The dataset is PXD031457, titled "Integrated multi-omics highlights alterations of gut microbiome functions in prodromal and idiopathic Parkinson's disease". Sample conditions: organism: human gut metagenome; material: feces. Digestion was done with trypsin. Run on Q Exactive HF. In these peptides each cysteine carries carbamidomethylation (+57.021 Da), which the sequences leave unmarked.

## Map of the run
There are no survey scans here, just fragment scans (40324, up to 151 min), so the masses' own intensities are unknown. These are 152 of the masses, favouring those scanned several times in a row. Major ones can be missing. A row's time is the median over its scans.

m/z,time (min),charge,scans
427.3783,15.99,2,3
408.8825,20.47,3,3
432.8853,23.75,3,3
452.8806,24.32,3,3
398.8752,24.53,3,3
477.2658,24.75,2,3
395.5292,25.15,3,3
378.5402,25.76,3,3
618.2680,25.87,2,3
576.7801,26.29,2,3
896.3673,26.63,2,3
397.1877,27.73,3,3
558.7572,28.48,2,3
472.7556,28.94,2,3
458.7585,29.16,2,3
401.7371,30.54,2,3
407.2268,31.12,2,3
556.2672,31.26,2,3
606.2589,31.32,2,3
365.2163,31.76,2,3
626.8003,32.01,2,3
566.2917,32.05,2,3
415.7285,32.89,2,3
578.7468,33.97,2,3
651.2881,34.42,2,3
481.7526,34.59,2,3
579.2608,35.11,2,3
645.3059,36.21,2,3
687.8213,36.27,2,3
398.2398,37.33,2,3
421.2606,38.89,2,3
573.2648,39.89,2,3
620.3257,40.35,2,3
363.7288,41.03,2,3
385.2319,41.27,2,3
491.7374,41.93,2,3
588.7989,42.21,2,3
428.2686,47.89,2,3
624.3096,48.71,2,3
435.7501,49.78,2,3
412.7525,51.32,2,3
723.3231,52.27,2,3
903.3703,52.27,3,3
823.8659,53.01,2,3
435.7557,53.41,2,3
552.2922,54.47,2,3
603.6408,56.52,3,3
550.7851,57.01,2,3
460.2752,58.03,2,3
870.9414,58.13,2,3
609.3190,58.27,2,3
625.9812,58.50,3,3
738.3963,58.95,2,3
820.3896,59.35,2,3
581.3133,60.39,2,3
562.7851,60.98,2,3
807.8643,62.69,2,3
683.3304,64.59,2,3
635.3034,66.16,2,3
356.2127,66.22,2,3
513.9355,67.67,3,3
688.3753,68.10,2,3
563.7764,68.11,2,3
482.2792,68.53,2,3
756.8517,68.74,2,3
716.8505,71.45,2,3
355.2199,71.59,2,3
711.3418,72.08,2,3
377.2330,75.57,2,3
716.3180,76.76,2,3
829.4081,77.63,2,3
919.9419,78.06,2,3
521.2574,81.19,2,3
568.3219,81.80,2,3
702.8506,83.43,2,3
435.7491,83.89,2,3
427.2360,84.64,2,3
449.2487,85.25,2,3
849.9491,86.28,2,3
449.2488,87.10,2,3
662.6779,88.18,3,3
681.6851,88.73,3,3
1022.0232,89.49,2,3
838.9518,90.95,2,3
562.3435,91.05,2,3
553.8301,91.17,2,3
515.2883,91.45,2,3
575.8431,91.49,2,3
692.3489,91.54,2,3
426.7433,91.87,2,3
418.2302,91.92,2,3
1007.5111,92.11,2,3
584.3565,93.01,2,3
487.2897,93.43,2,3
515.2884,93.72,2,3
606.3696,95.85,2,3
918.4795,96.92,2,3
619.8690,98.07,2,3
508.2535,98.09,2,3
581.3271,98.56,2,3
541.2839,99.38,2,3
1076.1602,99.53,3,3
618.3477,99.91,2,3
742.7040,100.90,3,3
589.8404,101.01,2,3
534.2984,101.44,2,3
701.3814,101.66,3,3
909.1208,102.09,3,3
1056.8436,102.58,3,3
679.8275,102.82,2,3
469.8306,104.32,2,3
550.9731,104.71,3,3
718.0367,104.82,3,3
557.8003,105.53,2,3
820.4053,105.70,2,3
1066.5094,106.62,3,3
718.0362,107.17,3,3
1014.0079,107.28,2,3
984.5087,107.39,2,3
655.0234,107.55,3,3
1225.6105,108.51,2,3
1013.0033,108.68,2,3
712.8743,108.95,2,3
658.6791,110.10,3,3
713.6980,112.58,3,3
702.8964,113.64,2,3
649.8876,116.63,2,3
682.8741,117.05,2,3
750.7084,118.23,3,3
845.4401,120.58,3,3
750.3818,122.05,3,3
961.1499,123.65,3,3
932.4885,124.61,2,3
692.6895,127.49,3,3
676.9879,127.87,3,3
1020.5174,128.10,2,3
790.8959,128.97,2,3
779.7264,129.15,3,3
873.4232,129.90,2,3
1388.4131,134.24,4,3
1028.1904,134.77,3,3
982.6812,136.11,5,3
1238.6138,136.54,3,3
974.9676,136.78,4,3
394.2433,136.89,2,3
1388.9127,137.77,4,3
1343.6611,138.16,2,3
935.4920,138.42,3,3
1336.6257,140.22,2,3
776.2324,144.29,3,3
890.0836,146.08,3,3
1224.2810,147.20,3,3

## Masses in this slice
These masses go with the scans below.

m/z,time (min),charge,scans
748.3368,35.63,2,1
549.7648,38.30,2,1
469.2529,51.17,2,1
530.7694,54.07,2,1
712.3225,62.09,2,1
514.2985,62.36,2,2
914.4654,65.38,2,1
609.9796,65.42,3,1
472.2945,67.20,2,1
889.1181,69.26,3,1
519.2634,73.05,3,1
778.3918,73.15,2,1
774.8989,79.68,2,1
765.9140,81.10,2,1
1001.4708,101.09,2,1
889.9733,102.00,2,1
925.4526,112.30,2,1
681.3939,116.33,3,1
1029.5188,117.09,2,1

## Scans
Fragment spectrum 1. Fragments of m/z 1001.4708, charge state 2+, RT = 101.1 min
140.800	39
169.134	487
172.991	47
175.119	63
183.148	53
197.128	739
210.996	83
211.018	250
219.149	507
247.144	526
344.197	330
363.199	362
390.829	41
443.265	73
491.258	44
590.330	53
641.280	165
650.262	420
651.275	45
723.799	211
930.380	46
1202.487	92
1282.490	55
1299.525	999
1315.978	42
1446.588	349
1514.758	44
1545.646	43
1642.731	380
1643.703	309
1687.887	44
Sequences that fit:
  VFIPVFPGTNCEYDSTR - 99%
Identified fragments: 169.134 is int. PV-CO; 175.119 is y1+; 197.128 is int. PV; 219.149 is a2+; 247.144 is b2+; 344.197 is int. PVF; 363.199 is y3+; 641.280 is y5+; 650.262 is y11++; 723.799 is y12++; 930.380 is y7+; 1202.487 is y10+; 1282.490 is y11-NH3+; 1299.525 is y11+; 1446.588 is y12+; 1545.646 is y13+; 1642.731 is y14+

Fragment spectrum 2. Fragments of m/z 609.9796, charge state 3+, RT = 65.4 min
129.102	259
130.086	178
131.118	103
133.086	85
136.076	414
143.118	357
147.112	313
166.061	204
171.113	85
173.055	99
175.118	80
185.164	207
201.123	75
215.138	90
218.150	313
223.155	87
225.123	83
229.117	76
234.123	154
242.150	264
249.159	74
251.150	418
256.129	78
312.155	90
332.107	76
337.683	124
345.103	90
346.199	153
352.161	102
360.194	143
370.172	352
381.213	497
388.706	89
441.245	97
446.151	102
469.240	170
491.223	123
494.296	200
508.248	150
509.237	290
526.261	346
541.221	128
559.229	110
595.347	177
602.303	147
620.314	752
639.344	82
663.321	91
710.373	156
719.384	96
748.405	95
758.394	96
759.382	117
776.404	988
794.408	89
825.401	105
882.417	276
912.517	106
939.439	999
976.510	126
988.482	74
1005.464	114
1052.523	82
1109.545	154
Sequences that fit:
  IHPGTNVGIGGDDTLYAK - 99%
Identified fragments: 129.102 is y1-H2O+; 130.086 is y1-NH3+; 136.076 is imm. Y; 143.118 is int. GI-CO; 147.112 is y1+; 171.113 is int. GI; 173.055 is int. GD; 201.123 is y2-NH3+; 215.138 is int. TL; 218.150 is y2+; 223.155 is a2+; 251.150 is b2+; 256.129 is int. PGT; 332.107 is int. DDT; 345.103 is int. GGDD; 360.194 is b7++; 370.172 is int. PGTN; 381.213 is y3+; 388.706 is b8++; 469.240 is int. PGTNV; 494.296 is y4+; 526.261 is int. PGTNVG; 595.347 is y5+; 602.303 is b6-H2O+; 620.314 is b6+; 710.373 is y6+; 719.384 is b7+; 748.405 is a8+; 758.394 is b8-H2O+; 759.382 is b8-NH3+; 776.404 is b8+; 825.401 is y7+; 882.417 is y8+; 939.439 is y9+; 1052.523 is y10+; 1109.545 is y11+

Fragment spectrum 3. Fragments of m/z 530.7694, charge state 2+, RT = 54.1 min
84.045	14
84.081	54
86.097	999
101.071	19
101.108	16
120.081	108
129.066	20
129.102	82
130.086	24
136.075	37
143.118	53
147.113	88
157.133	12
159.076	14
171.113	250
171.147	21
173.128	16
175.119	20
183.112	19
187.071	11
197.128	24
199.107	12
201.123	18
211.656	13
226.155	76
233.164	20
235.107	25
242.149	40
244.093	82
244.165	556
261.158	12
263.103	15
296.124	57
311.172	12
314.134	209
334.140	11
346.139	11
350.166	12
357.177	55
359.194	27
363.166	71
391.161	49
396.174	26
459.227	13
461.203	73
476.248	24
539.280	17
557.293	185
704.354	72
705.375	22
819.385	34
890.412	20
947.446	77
Sequences that fit:
  IGADFPTDPK - 99%
Identified fragments: 84.081 is imm. K-NH3; 86.097 is imm. L/I; 101.071 is int. GA-CO; 101.108 is imm. K; 120.081 is imm. F; 129.066 is int. GA; 129.102 is y1-H2O+; 130.086 is y1-NH3+; 143.118 is a2+; 147.113 is y1+; 159.076 is int. AD-CO; 171.113 is b2+; 187.071 is int. AD; 199.107 is int. PT; 226.155 is y2-H2O+; 235.107 is int. DF-CO; 242.149 is b3+; 244.093 is int. GAD; 244.165 is y2+; 263.103 is int. DF; 296.124 is int. PTD-H2O; 314.134 is int. PTD; 334.140 is int. ADF; 357.177 is b4+; 359.194 is y3+; 391.161 is int. GADF; 461.203 is int. DFPT; 539.280 is y5-H2O+; 557.293 is y5+; 704.354 is y6+; 819.385 is y7+; 947.446 is y9+

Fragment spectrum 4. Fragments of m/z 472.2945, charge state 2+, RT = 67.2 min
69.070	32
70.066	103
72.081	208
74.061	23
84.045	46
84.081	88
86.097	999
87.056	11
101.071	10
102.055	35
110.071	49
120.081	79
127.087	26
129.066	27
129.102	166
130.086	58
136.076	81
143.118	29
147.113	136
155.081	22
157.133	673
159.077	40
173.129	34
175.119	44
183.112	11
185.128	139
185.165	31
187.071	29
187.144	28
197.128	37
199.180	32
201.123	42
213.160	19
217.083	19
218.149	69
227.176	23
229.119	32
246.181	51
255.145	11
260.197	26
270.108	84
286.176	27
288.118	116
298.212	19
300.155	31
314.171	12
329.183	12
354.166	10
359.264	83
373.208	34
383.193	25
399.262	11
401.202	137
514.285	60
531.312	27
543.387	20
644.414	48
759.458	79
Sequences that fit:
  AIDTAILVK - 90%
Identified fragments: 72.081 is imm. V; 74.061 is imm. T; 84.081 is imm. K-NH3; 86.097 is imm. L/I; 129.102 is y1-H2O+; 130.086 is y1-NH3+; 147.113 is y1+; 157.133 is a2+; 185.128 is b2+; 185.165 is int. LV-CO; 199.180 is int. IL-CO; 201.123 is int. ID-CO; 213.160 is int. LV; 217.083 is int. DT; 227.176 is int. IL; 229.119 is int. ID; 246.181 is y2+; 270.108 is int. DTA-H2O; 286.176 is int. TAI; 288.118 is int. DTA; 298.212 is int. AIL; 300.155 is b3+; 359.264 is y3+; 373.208 is a4+; 383.193 is b4-H2O+; 399.262 is int. TAIL; 401.202 is b4+; 543.387 is y5+; 759.458 is y7+

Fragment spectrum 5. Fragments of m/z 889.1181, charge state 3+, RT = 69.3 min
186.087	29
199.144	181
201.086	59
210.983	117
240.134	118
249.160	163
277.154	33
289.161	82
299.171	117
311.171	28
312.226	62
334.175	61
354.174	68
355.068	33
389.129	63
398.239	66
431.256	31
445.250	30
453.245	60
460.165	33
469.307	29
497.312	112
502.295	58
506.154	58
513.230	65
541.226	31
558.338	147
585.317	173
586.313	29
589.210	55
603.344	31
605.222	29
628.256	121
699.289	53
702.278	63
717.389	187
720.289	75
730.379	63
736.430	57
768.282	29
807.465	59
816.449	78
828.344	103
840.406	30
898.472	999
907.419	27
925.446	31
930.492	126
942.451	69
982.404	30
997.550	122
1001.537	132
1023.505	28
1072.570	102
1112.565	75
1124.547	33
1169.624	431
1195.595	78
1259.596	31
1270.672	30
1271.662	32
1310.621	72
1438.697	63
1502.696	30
Sequences that fit:
  VVLGQPAAASDDAEATPAANVNTANAVK - 99%
Identified fragments: 199.144 is b2+; 240.134 is int. PAA; 299.171 is int. LGQ; 311.171 is int. PAAA; 312.226 is b3+; 354.174 is int. GQPA; 389.129 is int. ASDD; 398.239 is int. VLGQ; 431.256 is y4+; 453.245 is int. PAANV; 469.307 is a5+; 497.312 is b5+; 502.295 is y5+; 513.230 is int. PAAASD; 585.317 is y12++; 586.313 is y6-NH3+; 603.344 is y6+; 717.389 is y7+; 736.430 is b8+; 807.465 is b9+; 816.449 is y8+; 930.492 is y9+; 1001.537 is y10+; 1072.570 is y11+; 1124.547 is b12+; 1169.624 is y12+; 1195.595 is b13+; 1270.672 is y13+; 1271.662 is y13+ isotope
Looks chimeric with: YIGADM(+15.99)DVPAGDIGVGGR (2+, m/z 889.92): 277.154 is b2+; 289.161 is y3+; 334.175 is b3+; 445.250 is y5+; 558.338 is y6+; 730.379 is y8+; 898.472 is y10+; 997.550 is y11+; 1112.565 is y12+; 1259.596 is y13+; 1502.696 is y16+

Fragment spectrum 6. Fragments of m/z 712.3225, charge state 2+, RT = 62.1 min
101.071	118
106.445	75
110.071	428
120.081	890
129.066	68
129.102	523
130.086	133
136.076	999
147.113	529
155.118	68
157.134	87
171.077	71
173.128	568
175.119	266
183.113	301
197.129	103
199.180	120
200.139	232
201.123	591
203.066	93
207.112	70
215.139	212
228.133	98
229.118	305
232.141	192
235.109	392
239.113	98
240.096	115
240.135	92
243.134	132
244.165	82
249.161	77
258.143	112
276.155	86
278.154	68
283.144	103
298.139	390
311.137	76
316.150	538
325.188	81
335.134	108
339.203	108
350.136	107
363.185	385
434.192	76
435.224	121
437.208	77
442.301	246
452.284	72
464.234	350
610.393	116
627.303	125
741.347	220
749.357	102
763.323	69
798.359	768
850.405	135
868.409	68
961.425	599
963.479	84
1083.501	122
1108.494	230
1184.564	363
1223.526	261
Sequences that fit:
  LSDFYGNYTSEK - 99%
Identified fragments: 120.081 is imm. F; 129.102 is y1-H2O+; 130.086 is y1-NH3+; 136.076 is imm. Y; 147.113 is y1+; 173.128 is a2+; 183.113 is b2-H2O+; 201.123 is b2+; 203.066 is int. SD; 258.143 is y2-H2O+; 276.155 is y2+; 283.144 is int. FY-CO; 298.139 is b3-H2O+; 311.137 is int. FY; 316.150 is b3+; 335.134 is int. YGN; 350.136 is int. SDF; 363.185 is y3+; 464.234 is y4+; 627.303 is y5+; 741.347 is y6+; 798.359 is y7+; 961.425 is y8+; 1108.494 is y9+; 1223.526 is y10+

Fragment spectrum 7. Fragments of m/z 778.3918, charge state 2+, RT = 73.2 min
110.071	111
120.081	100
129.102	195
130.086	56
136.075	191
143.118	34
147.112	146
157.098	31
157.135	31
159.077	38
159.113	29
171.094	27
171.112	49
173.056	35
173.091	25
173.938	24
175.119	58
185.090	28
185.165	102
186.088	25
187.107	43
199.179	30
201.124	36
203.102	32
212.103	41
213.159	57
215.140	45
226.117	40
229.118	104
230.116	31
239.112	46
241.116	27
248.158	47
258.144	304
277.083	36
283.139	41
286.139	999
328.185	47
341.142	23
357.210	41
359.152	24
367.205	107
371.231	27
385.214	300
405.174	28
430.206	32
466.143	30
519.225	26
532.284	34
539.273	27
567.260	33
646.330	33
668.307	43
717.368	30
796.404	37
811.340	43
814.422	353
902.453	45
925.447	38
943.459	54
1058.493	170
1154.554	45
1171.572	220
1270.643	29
Sequences that fit:
  DGLVLDEPANFHTK - 99%
Identified fragments: 110.071 is imm. H; 120.081 is imm. F; 129.102 is y1-H2O+; 130.086 is y1-NH3+; 143.118 is int. GL-CO; 147.112 is y1+; 171.112 is int. GL; 173.056 is b2+; 185.165 is int. LV-CO; 186.088 is int. AN; 201.124 is int. LD-CO; 213.159 is int. LV; 229.118 is int. LD; 239.112 is int. HT; 248.158 is y2+; 258.144 is a3+; 283.139 is int. PAN; 286.139 is b3+; 328.185 is int. VLD; 367.205 is y3-H2O+; 430.206 is int. PANF; 532.284 is y4+; 567.260 is int. PANFH; 646.330 is y5+; 668.307 is int. PANFHT; 717.368 is y6+; 796.404 is y7-H2O+; 814.422 is y7+; 925.447 is y8-H2O+; 943.459 is y8+; 1058.493 is y9+; 1171.572 is b11+; 1270.643 is y11+

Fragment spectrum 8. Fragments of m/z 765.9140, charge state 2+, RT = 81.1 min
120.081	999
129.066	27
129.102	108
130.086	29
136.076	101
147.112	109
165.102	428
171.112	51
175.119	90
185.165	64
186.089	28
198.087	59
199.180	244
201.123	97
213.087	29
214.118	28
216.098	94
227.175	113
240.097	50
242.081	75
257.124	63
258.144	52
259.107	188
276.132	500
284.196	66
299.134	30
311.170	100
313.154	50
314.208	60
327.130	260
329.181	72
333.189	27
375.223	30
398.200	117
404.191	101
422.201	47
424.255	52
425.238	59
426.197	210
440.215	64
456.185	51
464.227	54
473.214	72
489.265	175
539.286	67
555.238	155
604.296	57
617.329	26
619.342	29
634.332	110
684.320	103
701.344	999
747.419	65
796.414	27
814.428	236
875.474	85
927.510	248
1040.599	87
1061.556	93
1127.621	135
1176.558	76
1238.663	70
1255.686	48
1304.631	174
Sequences that fit:
  FQQSILLPDNVEK - 99%
Identified fragments: 120.081 is imm. F; 129.102 is y1-H2O+; 130.086 is y1-NH3+; 147.112 is y1+; 198.087 is int. QS-H2O; 199.180 is int. IL-CO; 201.123 is int. SI; 213.087 is int. PD; 214.118 is int. NV; 216.098 is int. QS; 227.175 is int. IL; 257.124 is int. QQ; 258.144 is y2-H2O+; 259.107 is b2-NH3+; 276.132 is b2+; 311.170 is int. QSI-H2O; 314.208 is int. SIL; 327.130 is int. PDN; 329.181 is int. QSI; 375.223 is y3+; 404.191 is b3+; 426.197 is int. PDNV; 440.215 is int. LPDN; 473.214 is b4-H2O+; 489.265 is y4+; 555.238 is int. PDNVE; 619.342 is y11-H2O++; 684.320 is y6-NH3+; 701.344 is y6+; 796.414 is y7-H2O+; 814.428 is y7+; 1040.599 is y9+; 1127.621 is y10+

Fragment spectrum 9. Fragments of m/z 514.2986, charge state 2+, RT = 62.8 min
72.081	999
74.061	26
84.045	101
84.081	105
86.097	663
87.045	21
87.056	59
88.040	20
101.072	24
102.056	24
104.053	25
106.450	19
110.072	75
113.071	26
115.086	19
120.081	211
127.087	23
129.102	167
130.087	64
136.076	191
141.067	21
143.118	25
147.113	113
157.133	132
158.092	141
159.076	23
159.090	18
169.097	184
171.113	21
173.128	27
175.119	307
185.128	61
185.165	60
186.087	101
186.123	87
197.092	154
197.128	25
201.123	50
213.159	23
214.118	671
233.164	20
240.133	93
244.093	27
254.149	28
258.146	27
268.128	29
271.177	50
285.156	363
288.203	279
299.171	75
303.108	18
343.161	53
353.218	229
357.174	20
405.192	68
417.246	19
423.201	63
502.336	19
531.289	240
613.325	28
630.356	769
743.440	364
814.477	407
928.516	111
Sequences that fit:
  VNAIVNELR - 99%
Identified fragments: 72.081 is imm. V; 84.045 is imm. E-H2O; 86.097 is imm. L/I; 87.056 is imm. N; 102.056 is imm. E; 157.133 is int. AI-CO; 158.092 is y1-NH3+; 175.119 is y1+; 185.128 is int. AI; 185.165 is int. IV-CO; 186.087 is int. NA; 186.123 is a2+; 197.092 is b2-NH3+; 213.159 is int. IV; 214.118 is b2+; 244.093 is int. NE; 268.128 is b3-NH3+; 271.177 is y2-NH3+; 285.156 is b3+; 288.203 is y2+; 299.171 is int. NAI; 343.161 is int. VNE; 357.174 is int. NEL; 417.246 is y3+; 531.289 is y4+; 613.325 is y5-NH3+; 630.356 is y5+; 743.440 is y6+; 814.477 is y7+; 928.516 is y8+

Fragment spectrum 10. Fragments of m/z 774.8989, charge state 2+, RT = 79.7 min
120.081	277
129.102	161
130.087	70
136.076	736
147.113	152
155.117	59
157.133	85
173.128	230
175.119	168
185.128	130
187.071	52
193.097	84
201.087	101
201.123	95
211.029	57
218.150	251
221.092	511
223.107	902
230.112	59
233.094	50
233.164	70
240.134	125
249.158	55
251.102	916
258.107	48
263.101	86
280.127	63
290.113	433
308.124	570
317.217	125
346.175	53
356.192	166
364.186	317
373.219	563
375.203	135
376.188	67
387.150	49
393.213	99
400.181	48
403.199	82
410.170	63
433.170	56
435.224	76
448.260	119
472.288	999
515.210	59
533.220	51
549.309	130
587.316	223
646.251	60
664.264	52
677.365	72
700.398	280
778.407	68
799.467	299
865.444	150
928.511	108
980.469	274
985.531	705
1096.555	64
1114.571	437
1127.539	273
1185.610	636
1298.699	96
Sequences that fit:
  SYIAEGEVLDVPTR - 99%
Identified fragments: 136.076 is imm. Y; 157.133 is int. IA-CO; 175.119 is y1+; 185.128 is int. IA; 187.071 is int. EG; 201.087 is int. AE; 223.107 is a2+; 233.094 is b2-H2O+; 251.102 is b2+; 258.107 is int. AEG; 346.175 is b3-H2O+; 356.192 is y3-NH3+; 364.186 is b3+; 373.219 is y3+; 387.150 is int. AEGE; 435.224 is b4+; 472.288 is y4+; 587.316 is y5+; 700.398 is y6+; 799.467 is y7+; 928.511 is y8+; 985.531 is y9+; 1096.555 is y10-H2O+; 1114.571 is y10+; 1185.610 is y11+; 1298.699 is y12+

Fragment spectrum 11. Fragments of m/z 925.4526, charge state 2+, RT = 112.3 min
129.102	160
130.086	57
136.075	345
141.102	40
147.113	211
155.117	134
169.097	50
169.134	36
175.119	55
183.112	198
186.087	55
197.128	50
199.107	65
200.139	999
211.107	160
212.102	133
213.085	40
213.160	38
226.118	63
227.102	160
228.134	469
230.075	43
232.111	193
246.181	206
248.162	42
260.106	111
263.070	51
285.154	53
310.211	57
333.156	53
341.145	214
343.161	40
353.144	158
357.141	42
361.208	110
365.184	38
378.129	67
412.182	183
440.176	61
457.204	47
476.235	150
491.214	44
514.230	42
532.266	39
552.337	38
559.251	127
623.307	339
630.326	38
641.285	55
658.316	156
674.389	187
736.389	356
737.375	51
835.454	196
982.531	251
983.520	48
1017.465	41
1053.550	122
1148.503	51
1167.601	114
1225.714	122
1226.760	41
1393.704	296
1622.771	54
Sequences that fit:
  NLGGDPENAFVIFDDVK - 99%
Identified fragments: 129.102 is y1-H2O+; 130.086 is y1-NH3+; 147.113 is y1+; 186.087 is int. NA; 199.107 is int. PE-CO; 200.139 is a2+; 211.107 is b2-NH3+; 213.085 is int. DP; 213.160 is int. VI; 227.102 is int. PE; 228.134 is b2+; 230.075 is int. GGD; 246.181 is y2+; 285.154 is b3+; 333.156 is int. NAF; 341.145 is int. PEN; 343.161 is int. LGGD; 361.208 is y3+; 378.129 is int. FDD; 412.182 is int. PENA; 440.176 is b5-NH3+; 457.204 is b5+; 476.235 is y4+; 491.214 is int. IFDD; 559.251 is int. PENAF; 623.307 is y5+; 658.316 is int. PENAFV; 736.389 is y6+; 835.454 is y7+; 982.531 is y8+; 983.520 is y8+ isotope; 1053.550 is y9+; 1167.601 is y10+; 1393.704 is y12+; 1622.771 is y15+

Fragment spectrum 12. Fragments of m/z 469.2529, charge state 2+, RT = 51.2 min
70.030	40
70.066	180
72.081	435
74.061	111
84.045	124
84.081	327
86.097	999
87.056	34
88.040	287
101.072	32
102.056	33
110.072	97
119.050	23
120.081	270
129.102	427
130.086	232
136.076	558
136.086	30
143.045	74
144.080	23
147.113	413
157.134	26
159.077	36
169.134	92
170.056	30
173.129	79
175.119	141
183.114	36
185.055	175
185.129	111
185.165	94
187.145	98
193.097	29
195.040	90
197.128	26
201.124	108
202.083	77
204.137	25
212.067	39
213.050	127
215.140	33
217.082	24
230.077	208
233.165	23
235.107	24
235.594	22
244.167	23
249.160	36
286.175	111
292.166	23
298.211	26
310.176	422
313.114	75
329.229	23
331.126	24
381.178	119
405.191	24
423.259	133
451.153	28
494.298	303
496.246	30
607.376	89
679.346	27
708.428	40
Sequences that fit:
  DNTIALYK - 95%
Identified fragments: 74.061 is imm. T; 84.081 is imm. K-NH3; 86.097 is imm. L/I; 87.056 is imm. N; 88.040 is a1+; 129.102 is y1-H2O+; 130.086 is y1-NH3+; 136.076 is imm. Y; 147.113 is y1+; 157.134 is int. IA-CO; 185.129 is int. IA; 187.145 is int. TI-CO; 197.128 is int. TI-H2O; 202.083 is a2+; 212.067 is b2-H2O+; 213.050 is b2-NH3+; 215.140 is int. TI; 230.077 is b2+; 286.175 is int. TIA; 292.166 is y2-H2O+; 298.211 is int. IAL; 310.176 is y2+; 313.114 is b3-H2O+; 331.126 is b3+; 423.259 is y3+; 494.298 is y4+; 607.376 is y5+; 708.428 is y6+

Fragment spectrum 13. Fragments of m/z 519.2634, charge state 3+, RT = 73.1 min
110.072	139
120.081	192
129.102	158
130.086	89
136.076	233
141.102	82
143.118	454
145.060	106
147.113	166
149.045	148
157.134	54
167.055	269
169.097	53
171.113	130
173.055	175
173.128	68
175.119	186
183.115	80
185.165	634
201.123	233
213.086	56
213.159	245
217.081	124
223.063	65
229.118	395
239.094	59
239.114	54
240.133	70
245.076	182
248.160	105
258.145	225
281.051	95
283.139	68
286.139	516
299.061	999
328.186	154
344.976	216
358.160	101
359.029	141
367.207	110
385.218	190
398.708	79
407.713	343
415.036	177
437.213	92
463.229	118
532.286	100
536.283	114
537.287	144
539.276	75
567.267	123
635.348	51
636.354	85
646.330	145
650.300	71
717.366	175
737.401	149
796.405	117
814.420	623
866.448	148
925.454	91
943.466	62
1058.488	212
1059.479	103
Same neutral mass as scan 7, in a different charge state and at about the same time. Recurring here: that scan's y1+, y2+, y4+, y5+, y6+, y7+, y8+ and y9+.
Sequences that fit:
  DGLVLDEPANFHTK - 99%
Identified fragments: 110.072 is imm. H; 120.081 is imm. F; 129.102 is y1-H2O+; 130.086 is y1-NH3+; 145.060 is a2+; 147.113 is y1+; 173.055 is b2+; 248.160 is y2+; 258.145 is a3+; 283.139 is int. PAN; 286.139 is b3+; 328.186 is int. VLD; 358.160 is int. LDE; 367.207 is y3-H2O+; 398.708 is y7-H2O++; 407.713 is y7++; 463.229 is y8-H2O++; 532.286 is y4+; 567.267 is int. PANFH; 646.330 is y5+; 717.366 is y6+; 796.405 is y7-H2O+; 814.420 is y7+; 925.454 is y8-H2O+; 943.466 is y8+; 1058.488 is y9+; 1059.479 is y9+ isotope

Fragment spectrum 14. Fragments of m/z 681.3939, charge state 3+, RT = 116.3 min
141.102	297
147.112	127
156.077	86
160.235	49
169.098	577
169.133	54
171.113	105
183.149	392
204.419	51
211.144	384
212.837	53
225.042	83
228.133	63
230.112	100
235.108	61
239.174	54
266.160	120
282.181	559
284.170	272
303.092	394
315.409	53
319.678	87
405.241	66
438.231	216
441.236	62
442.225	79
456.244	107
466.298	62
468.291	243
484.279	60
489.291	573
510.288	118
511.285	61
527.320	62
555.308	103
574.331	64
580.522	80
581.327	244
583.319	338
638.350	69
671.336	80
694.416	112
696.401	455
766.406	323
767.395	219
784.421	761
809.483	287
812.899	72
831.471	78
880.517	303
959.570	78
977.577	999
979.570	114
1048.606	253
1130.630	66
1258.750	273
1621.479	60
Sequences that fit:
  LGIGDVTQPLAPAIIDALHK - 99%
Identified fragments: 141.102 is int. AP-CO; 147.112 is y1+; 169.098 is int. AP; 171.113 is b2+; 183.149 is int. PL-CO; 211.144 is int. PL; 228.133 is int. GIG; 230.112 is int. TQ; 266.160 is y2-H2O+; 282.181 is int. PLA; 284.170 is y2+; 405.241 is y7++; 438.231 is b5-H2O+; 456.244 is b5+; 468.291 is y4+; 489.291 is y9++; 510.288 is int. PAIID; 511.285 is int. PAIID isotope; 527.320 is a6+; 555.308 is b6+; 581.327 is int. PAIIDA; 583.319 is y5+; 638.350 is b7-H2O+; 696.401 is y6+; 766.406 is b8-H2O+; 767.395 is b8-NH3+; 784.421 is b8+; 809.483 is y7+; 880.517 is y8+; 959.570 is y9-H2O+; 977.577 is y9+; 1048.606 is y10+; 1258.750 is y12+

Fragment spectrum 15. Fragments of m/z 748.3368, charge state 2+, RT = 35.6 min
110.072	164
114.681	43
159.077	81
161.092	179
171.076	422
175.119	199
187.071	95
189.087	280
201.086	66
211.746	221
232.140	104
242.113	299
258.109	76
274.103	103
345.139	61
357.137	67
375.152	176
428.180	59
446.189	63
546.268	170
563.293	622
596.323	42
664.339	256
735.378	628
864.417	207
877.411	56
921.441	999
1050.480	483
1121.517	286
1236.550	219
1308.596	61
Sequences that fit:
  TSADAEGEATPAYGR - 99%
Identified fragments: 159.077 is int. SA; 161.092 is a2+; 171.076 is b2-H2O+; 175.119 is y1+; 187.071 is int. AD; 189.087 is b2+; 201.086 is int. AE; 232.140 is y2+; 242.113 is b3-H2O+; 258.109 is int. ADA; 274.103 is int. SAD; 345.139 is int. SADA; 357.137 is b4-H2O+; 375.152 is b4+; 428.180 is b5-H2O+; 446.189 is b5+; 546.268 is y5-NH3+; 563.293 is y5+; 664.339 is y6+; 735.378 is y7+; 864.417 is y8+; 921.441 is y9+; 1050.480 is y10+; 1121.517 is y11+; 1236.550 is y12+

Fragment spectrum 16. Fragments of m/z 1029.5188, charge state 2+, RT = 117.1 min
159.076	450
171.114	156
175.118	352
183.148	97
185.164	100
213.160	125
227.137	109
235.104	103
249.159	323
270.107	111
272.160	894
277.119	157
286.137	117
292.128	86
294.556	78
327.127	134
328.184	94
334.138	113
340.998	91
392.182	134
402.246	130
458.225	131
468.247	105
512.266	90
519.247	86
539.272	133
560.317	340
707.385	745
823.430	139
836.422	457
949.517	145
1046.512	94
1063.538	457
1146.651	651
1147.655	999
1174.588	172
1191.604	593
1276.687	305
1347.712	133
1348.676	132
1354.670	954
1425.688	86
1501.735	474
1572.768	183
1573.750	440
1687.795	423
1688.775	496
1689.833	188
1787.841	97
Sequences that fit:
  SALVDAFYQNLEFGTGGLR - 99%
Identified fragments: 159.076 is b2+; 171.114 is int. GL; 175.118 is y1+; 185.164 is int. LV-CO; 213.160 is int. LV; 272.160 is b3+; 277.119 is int. EF; 286.137 is int. VDA; 292.128 is int. YQ; 328.184 is int. LVD; 334.138 is int. DAF; 402.246 is y4+; 468.247 is b5-H2O+; 519.247 is int. YQNL; 539.272 is b6-H2O+; 560.317 is y6+; 707.385 is y7+; 836.422 is y8+; 949.517 is y9+; 1046.512 is y10-NH3+; 1063.538 is y10+; 1174.588 is y11-NH3+; 1191.604 is y11+; 1354.670 is y12+; 1501.735 is y13+; 1572.768 is y14+; 1687.795 is y15+; 1688.775 is y15+ isotope

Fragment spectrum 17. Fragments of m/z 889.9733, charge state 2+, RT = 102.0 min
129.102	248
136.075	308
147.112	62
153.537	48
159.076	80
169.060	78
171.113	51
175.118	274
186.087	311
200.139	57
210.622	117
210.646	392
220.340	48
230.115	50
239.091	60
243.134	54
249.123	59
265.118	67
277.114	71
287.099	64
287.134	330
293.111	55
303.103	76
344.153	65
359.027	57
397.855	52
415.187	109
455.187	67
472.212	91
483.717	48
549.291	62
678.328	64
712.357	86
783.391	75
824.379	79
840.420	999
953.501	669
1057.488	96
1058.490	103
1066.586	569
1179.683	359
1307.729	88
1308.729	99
Sequences that fit:
  GQTGQQLLLGAYSSLSR - 99%
Identified fragments: 136.075 is imm. Y; 159.076 is int. TG; 169.060 is b2-NH3+; 171.113 is int. LG; 175.118 is y1+; 186.087 is b2+; 230.115 is int. QT; 287.134 is b3+; 344.153 is b4+; 415.187 is int. QTGQ; 455.187 is b5-NH3+; 472.212 is b5+; 549.291 is y5+; 712.357 is y6+; 783.391 is y7+; 840.420 is y8+; 953.501 is y9+; 1066.586 is y10+; 1179.683 is y11+; 1307.729 is y12+; 1308.729 is y12+ isotope

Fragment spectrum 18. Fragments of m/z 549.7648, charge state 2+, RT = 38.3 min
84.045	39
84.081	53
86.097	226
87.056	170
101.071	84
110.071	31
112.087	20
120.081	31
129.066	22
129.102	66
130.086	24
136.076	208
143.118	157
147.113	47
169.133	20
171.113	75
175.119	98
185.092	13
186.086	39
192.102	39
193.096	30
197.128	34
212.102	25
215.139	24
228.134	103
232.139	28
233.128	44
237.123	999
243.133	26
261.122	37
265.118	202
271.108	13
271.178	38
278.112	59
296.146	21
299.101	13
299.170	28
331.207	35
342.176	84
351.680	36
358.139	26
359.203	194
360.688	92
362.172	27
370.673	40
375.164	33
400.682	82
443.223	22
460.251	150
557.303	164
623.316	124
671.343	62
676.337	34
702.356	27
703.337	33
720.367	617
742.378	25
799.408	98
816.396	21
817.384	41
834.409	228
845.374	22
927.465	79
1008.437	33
Sequences that fit:
  TYNPYTPSR - 99%
Identified fragments: 87.056 is imm. N; 112.087 is imm. R-NH3; 136.076 is imm. Y; 175.119 is y1+; 185.092 is int. PS; 212.102 is int. NP; 233.128 is int. PY-CO; 237.123 is a2+; 261.122 is int. PY; 265.118 is b2+; 278.112 is int. YN; 342.176 is y3-NH3+; 351.680 is y6-H2O++; 359.203 is y3+; 360.688 is y6++; 362.172 is int. PYT; 375.164 is int. YNP; 443.223 is y4-NH3+; 460.251 is y4+; 623.316 is y5+; 702.356 is y6-H2O+; 703.337 is y6-NH3+; 720.367 is y6+; 816.396 is y7-H2O+; 817.384 is y7-NH3+; 834.409 is y7+

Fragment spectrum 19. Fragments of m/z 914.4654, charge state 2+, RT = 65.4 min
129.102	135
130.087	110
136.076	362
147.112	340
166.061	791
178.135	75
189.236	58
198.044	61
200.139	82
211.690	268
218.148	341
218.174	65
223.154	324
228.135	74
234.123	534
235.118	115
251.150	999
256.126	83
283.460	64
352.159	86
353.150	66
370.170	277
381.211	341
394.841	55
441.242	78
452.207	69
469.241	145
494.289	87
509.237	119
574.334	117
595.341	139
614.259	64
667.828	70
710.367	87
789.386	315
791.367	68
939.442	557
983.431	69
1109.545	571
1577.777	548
The same neutral mass as scan 2, in a different charge state and at about the same time. Shared peaks include that scan's y1+, y2+, y3+, y4+, y5+, y6+, y9+ and y11+.
Sequences that fit:
  IHPGTNVGIGGDDTLYAK - 99%
Identified fragments: 129.102 is y1-H2O+; 130.087 is y1-NH3+; 136.076 is imm. Y; 147.112 is y1+; 200.139 is y2-H2O+; 218.148 is y2+; 223.154 is a2+; 228.135 is int. GIG; 235.118 is int. HP; 251.150 is b2+; 256.126 is int. PGT; 370.170 is int. PGTN; 381.211 is y3+; 469.241 is int. PGTNV; 494.289 is y4+; 595.341 is y5+; 667.828 is b14++; 710.367 is y6+; 789.386 is y16++; 939.442 is y9+; 1109.545 is y11+; 1577.777 is y16+

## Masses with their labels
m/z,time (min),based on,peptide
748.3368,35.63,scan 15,TSADAEGEATPAYGR
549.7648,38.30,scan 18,TYNPYTPSR
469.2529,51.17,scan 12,DNTIALYK
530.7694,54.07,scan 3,IGADFPTDPK
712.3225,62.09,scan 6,LSDFYGNYTSEK
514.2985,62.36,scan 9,VNAIVNELR
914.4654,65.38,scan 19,IHPGTNVGIGGDDTLYAK
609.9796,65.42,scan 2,IHPGTNVGIGGDDTLYAK
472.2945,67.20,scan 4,AIDTAILVK
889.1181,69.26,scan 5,VVLGQPAAASDDAEATPAANVNTANAVK
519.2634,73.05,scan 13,DGLVLDEPANFHTK
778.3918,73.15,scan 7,DGLVLDEPANFHTK
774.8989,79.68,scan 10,SYIAEGEVLDVPTR
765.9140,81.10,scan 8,FQQSILLPDNVEK
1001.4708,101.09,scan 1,VFIPVFPGTNCEYDSTR
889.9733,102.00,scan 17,GQTGQQLLLGAYSSLSR
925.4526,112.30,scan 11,NLGGDPENAFVIFDDVK
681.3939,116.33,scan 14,LGIGDVTQPLAPAIIDALHK
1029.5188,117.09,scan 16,SALVDAFYQNLEFGTGGLR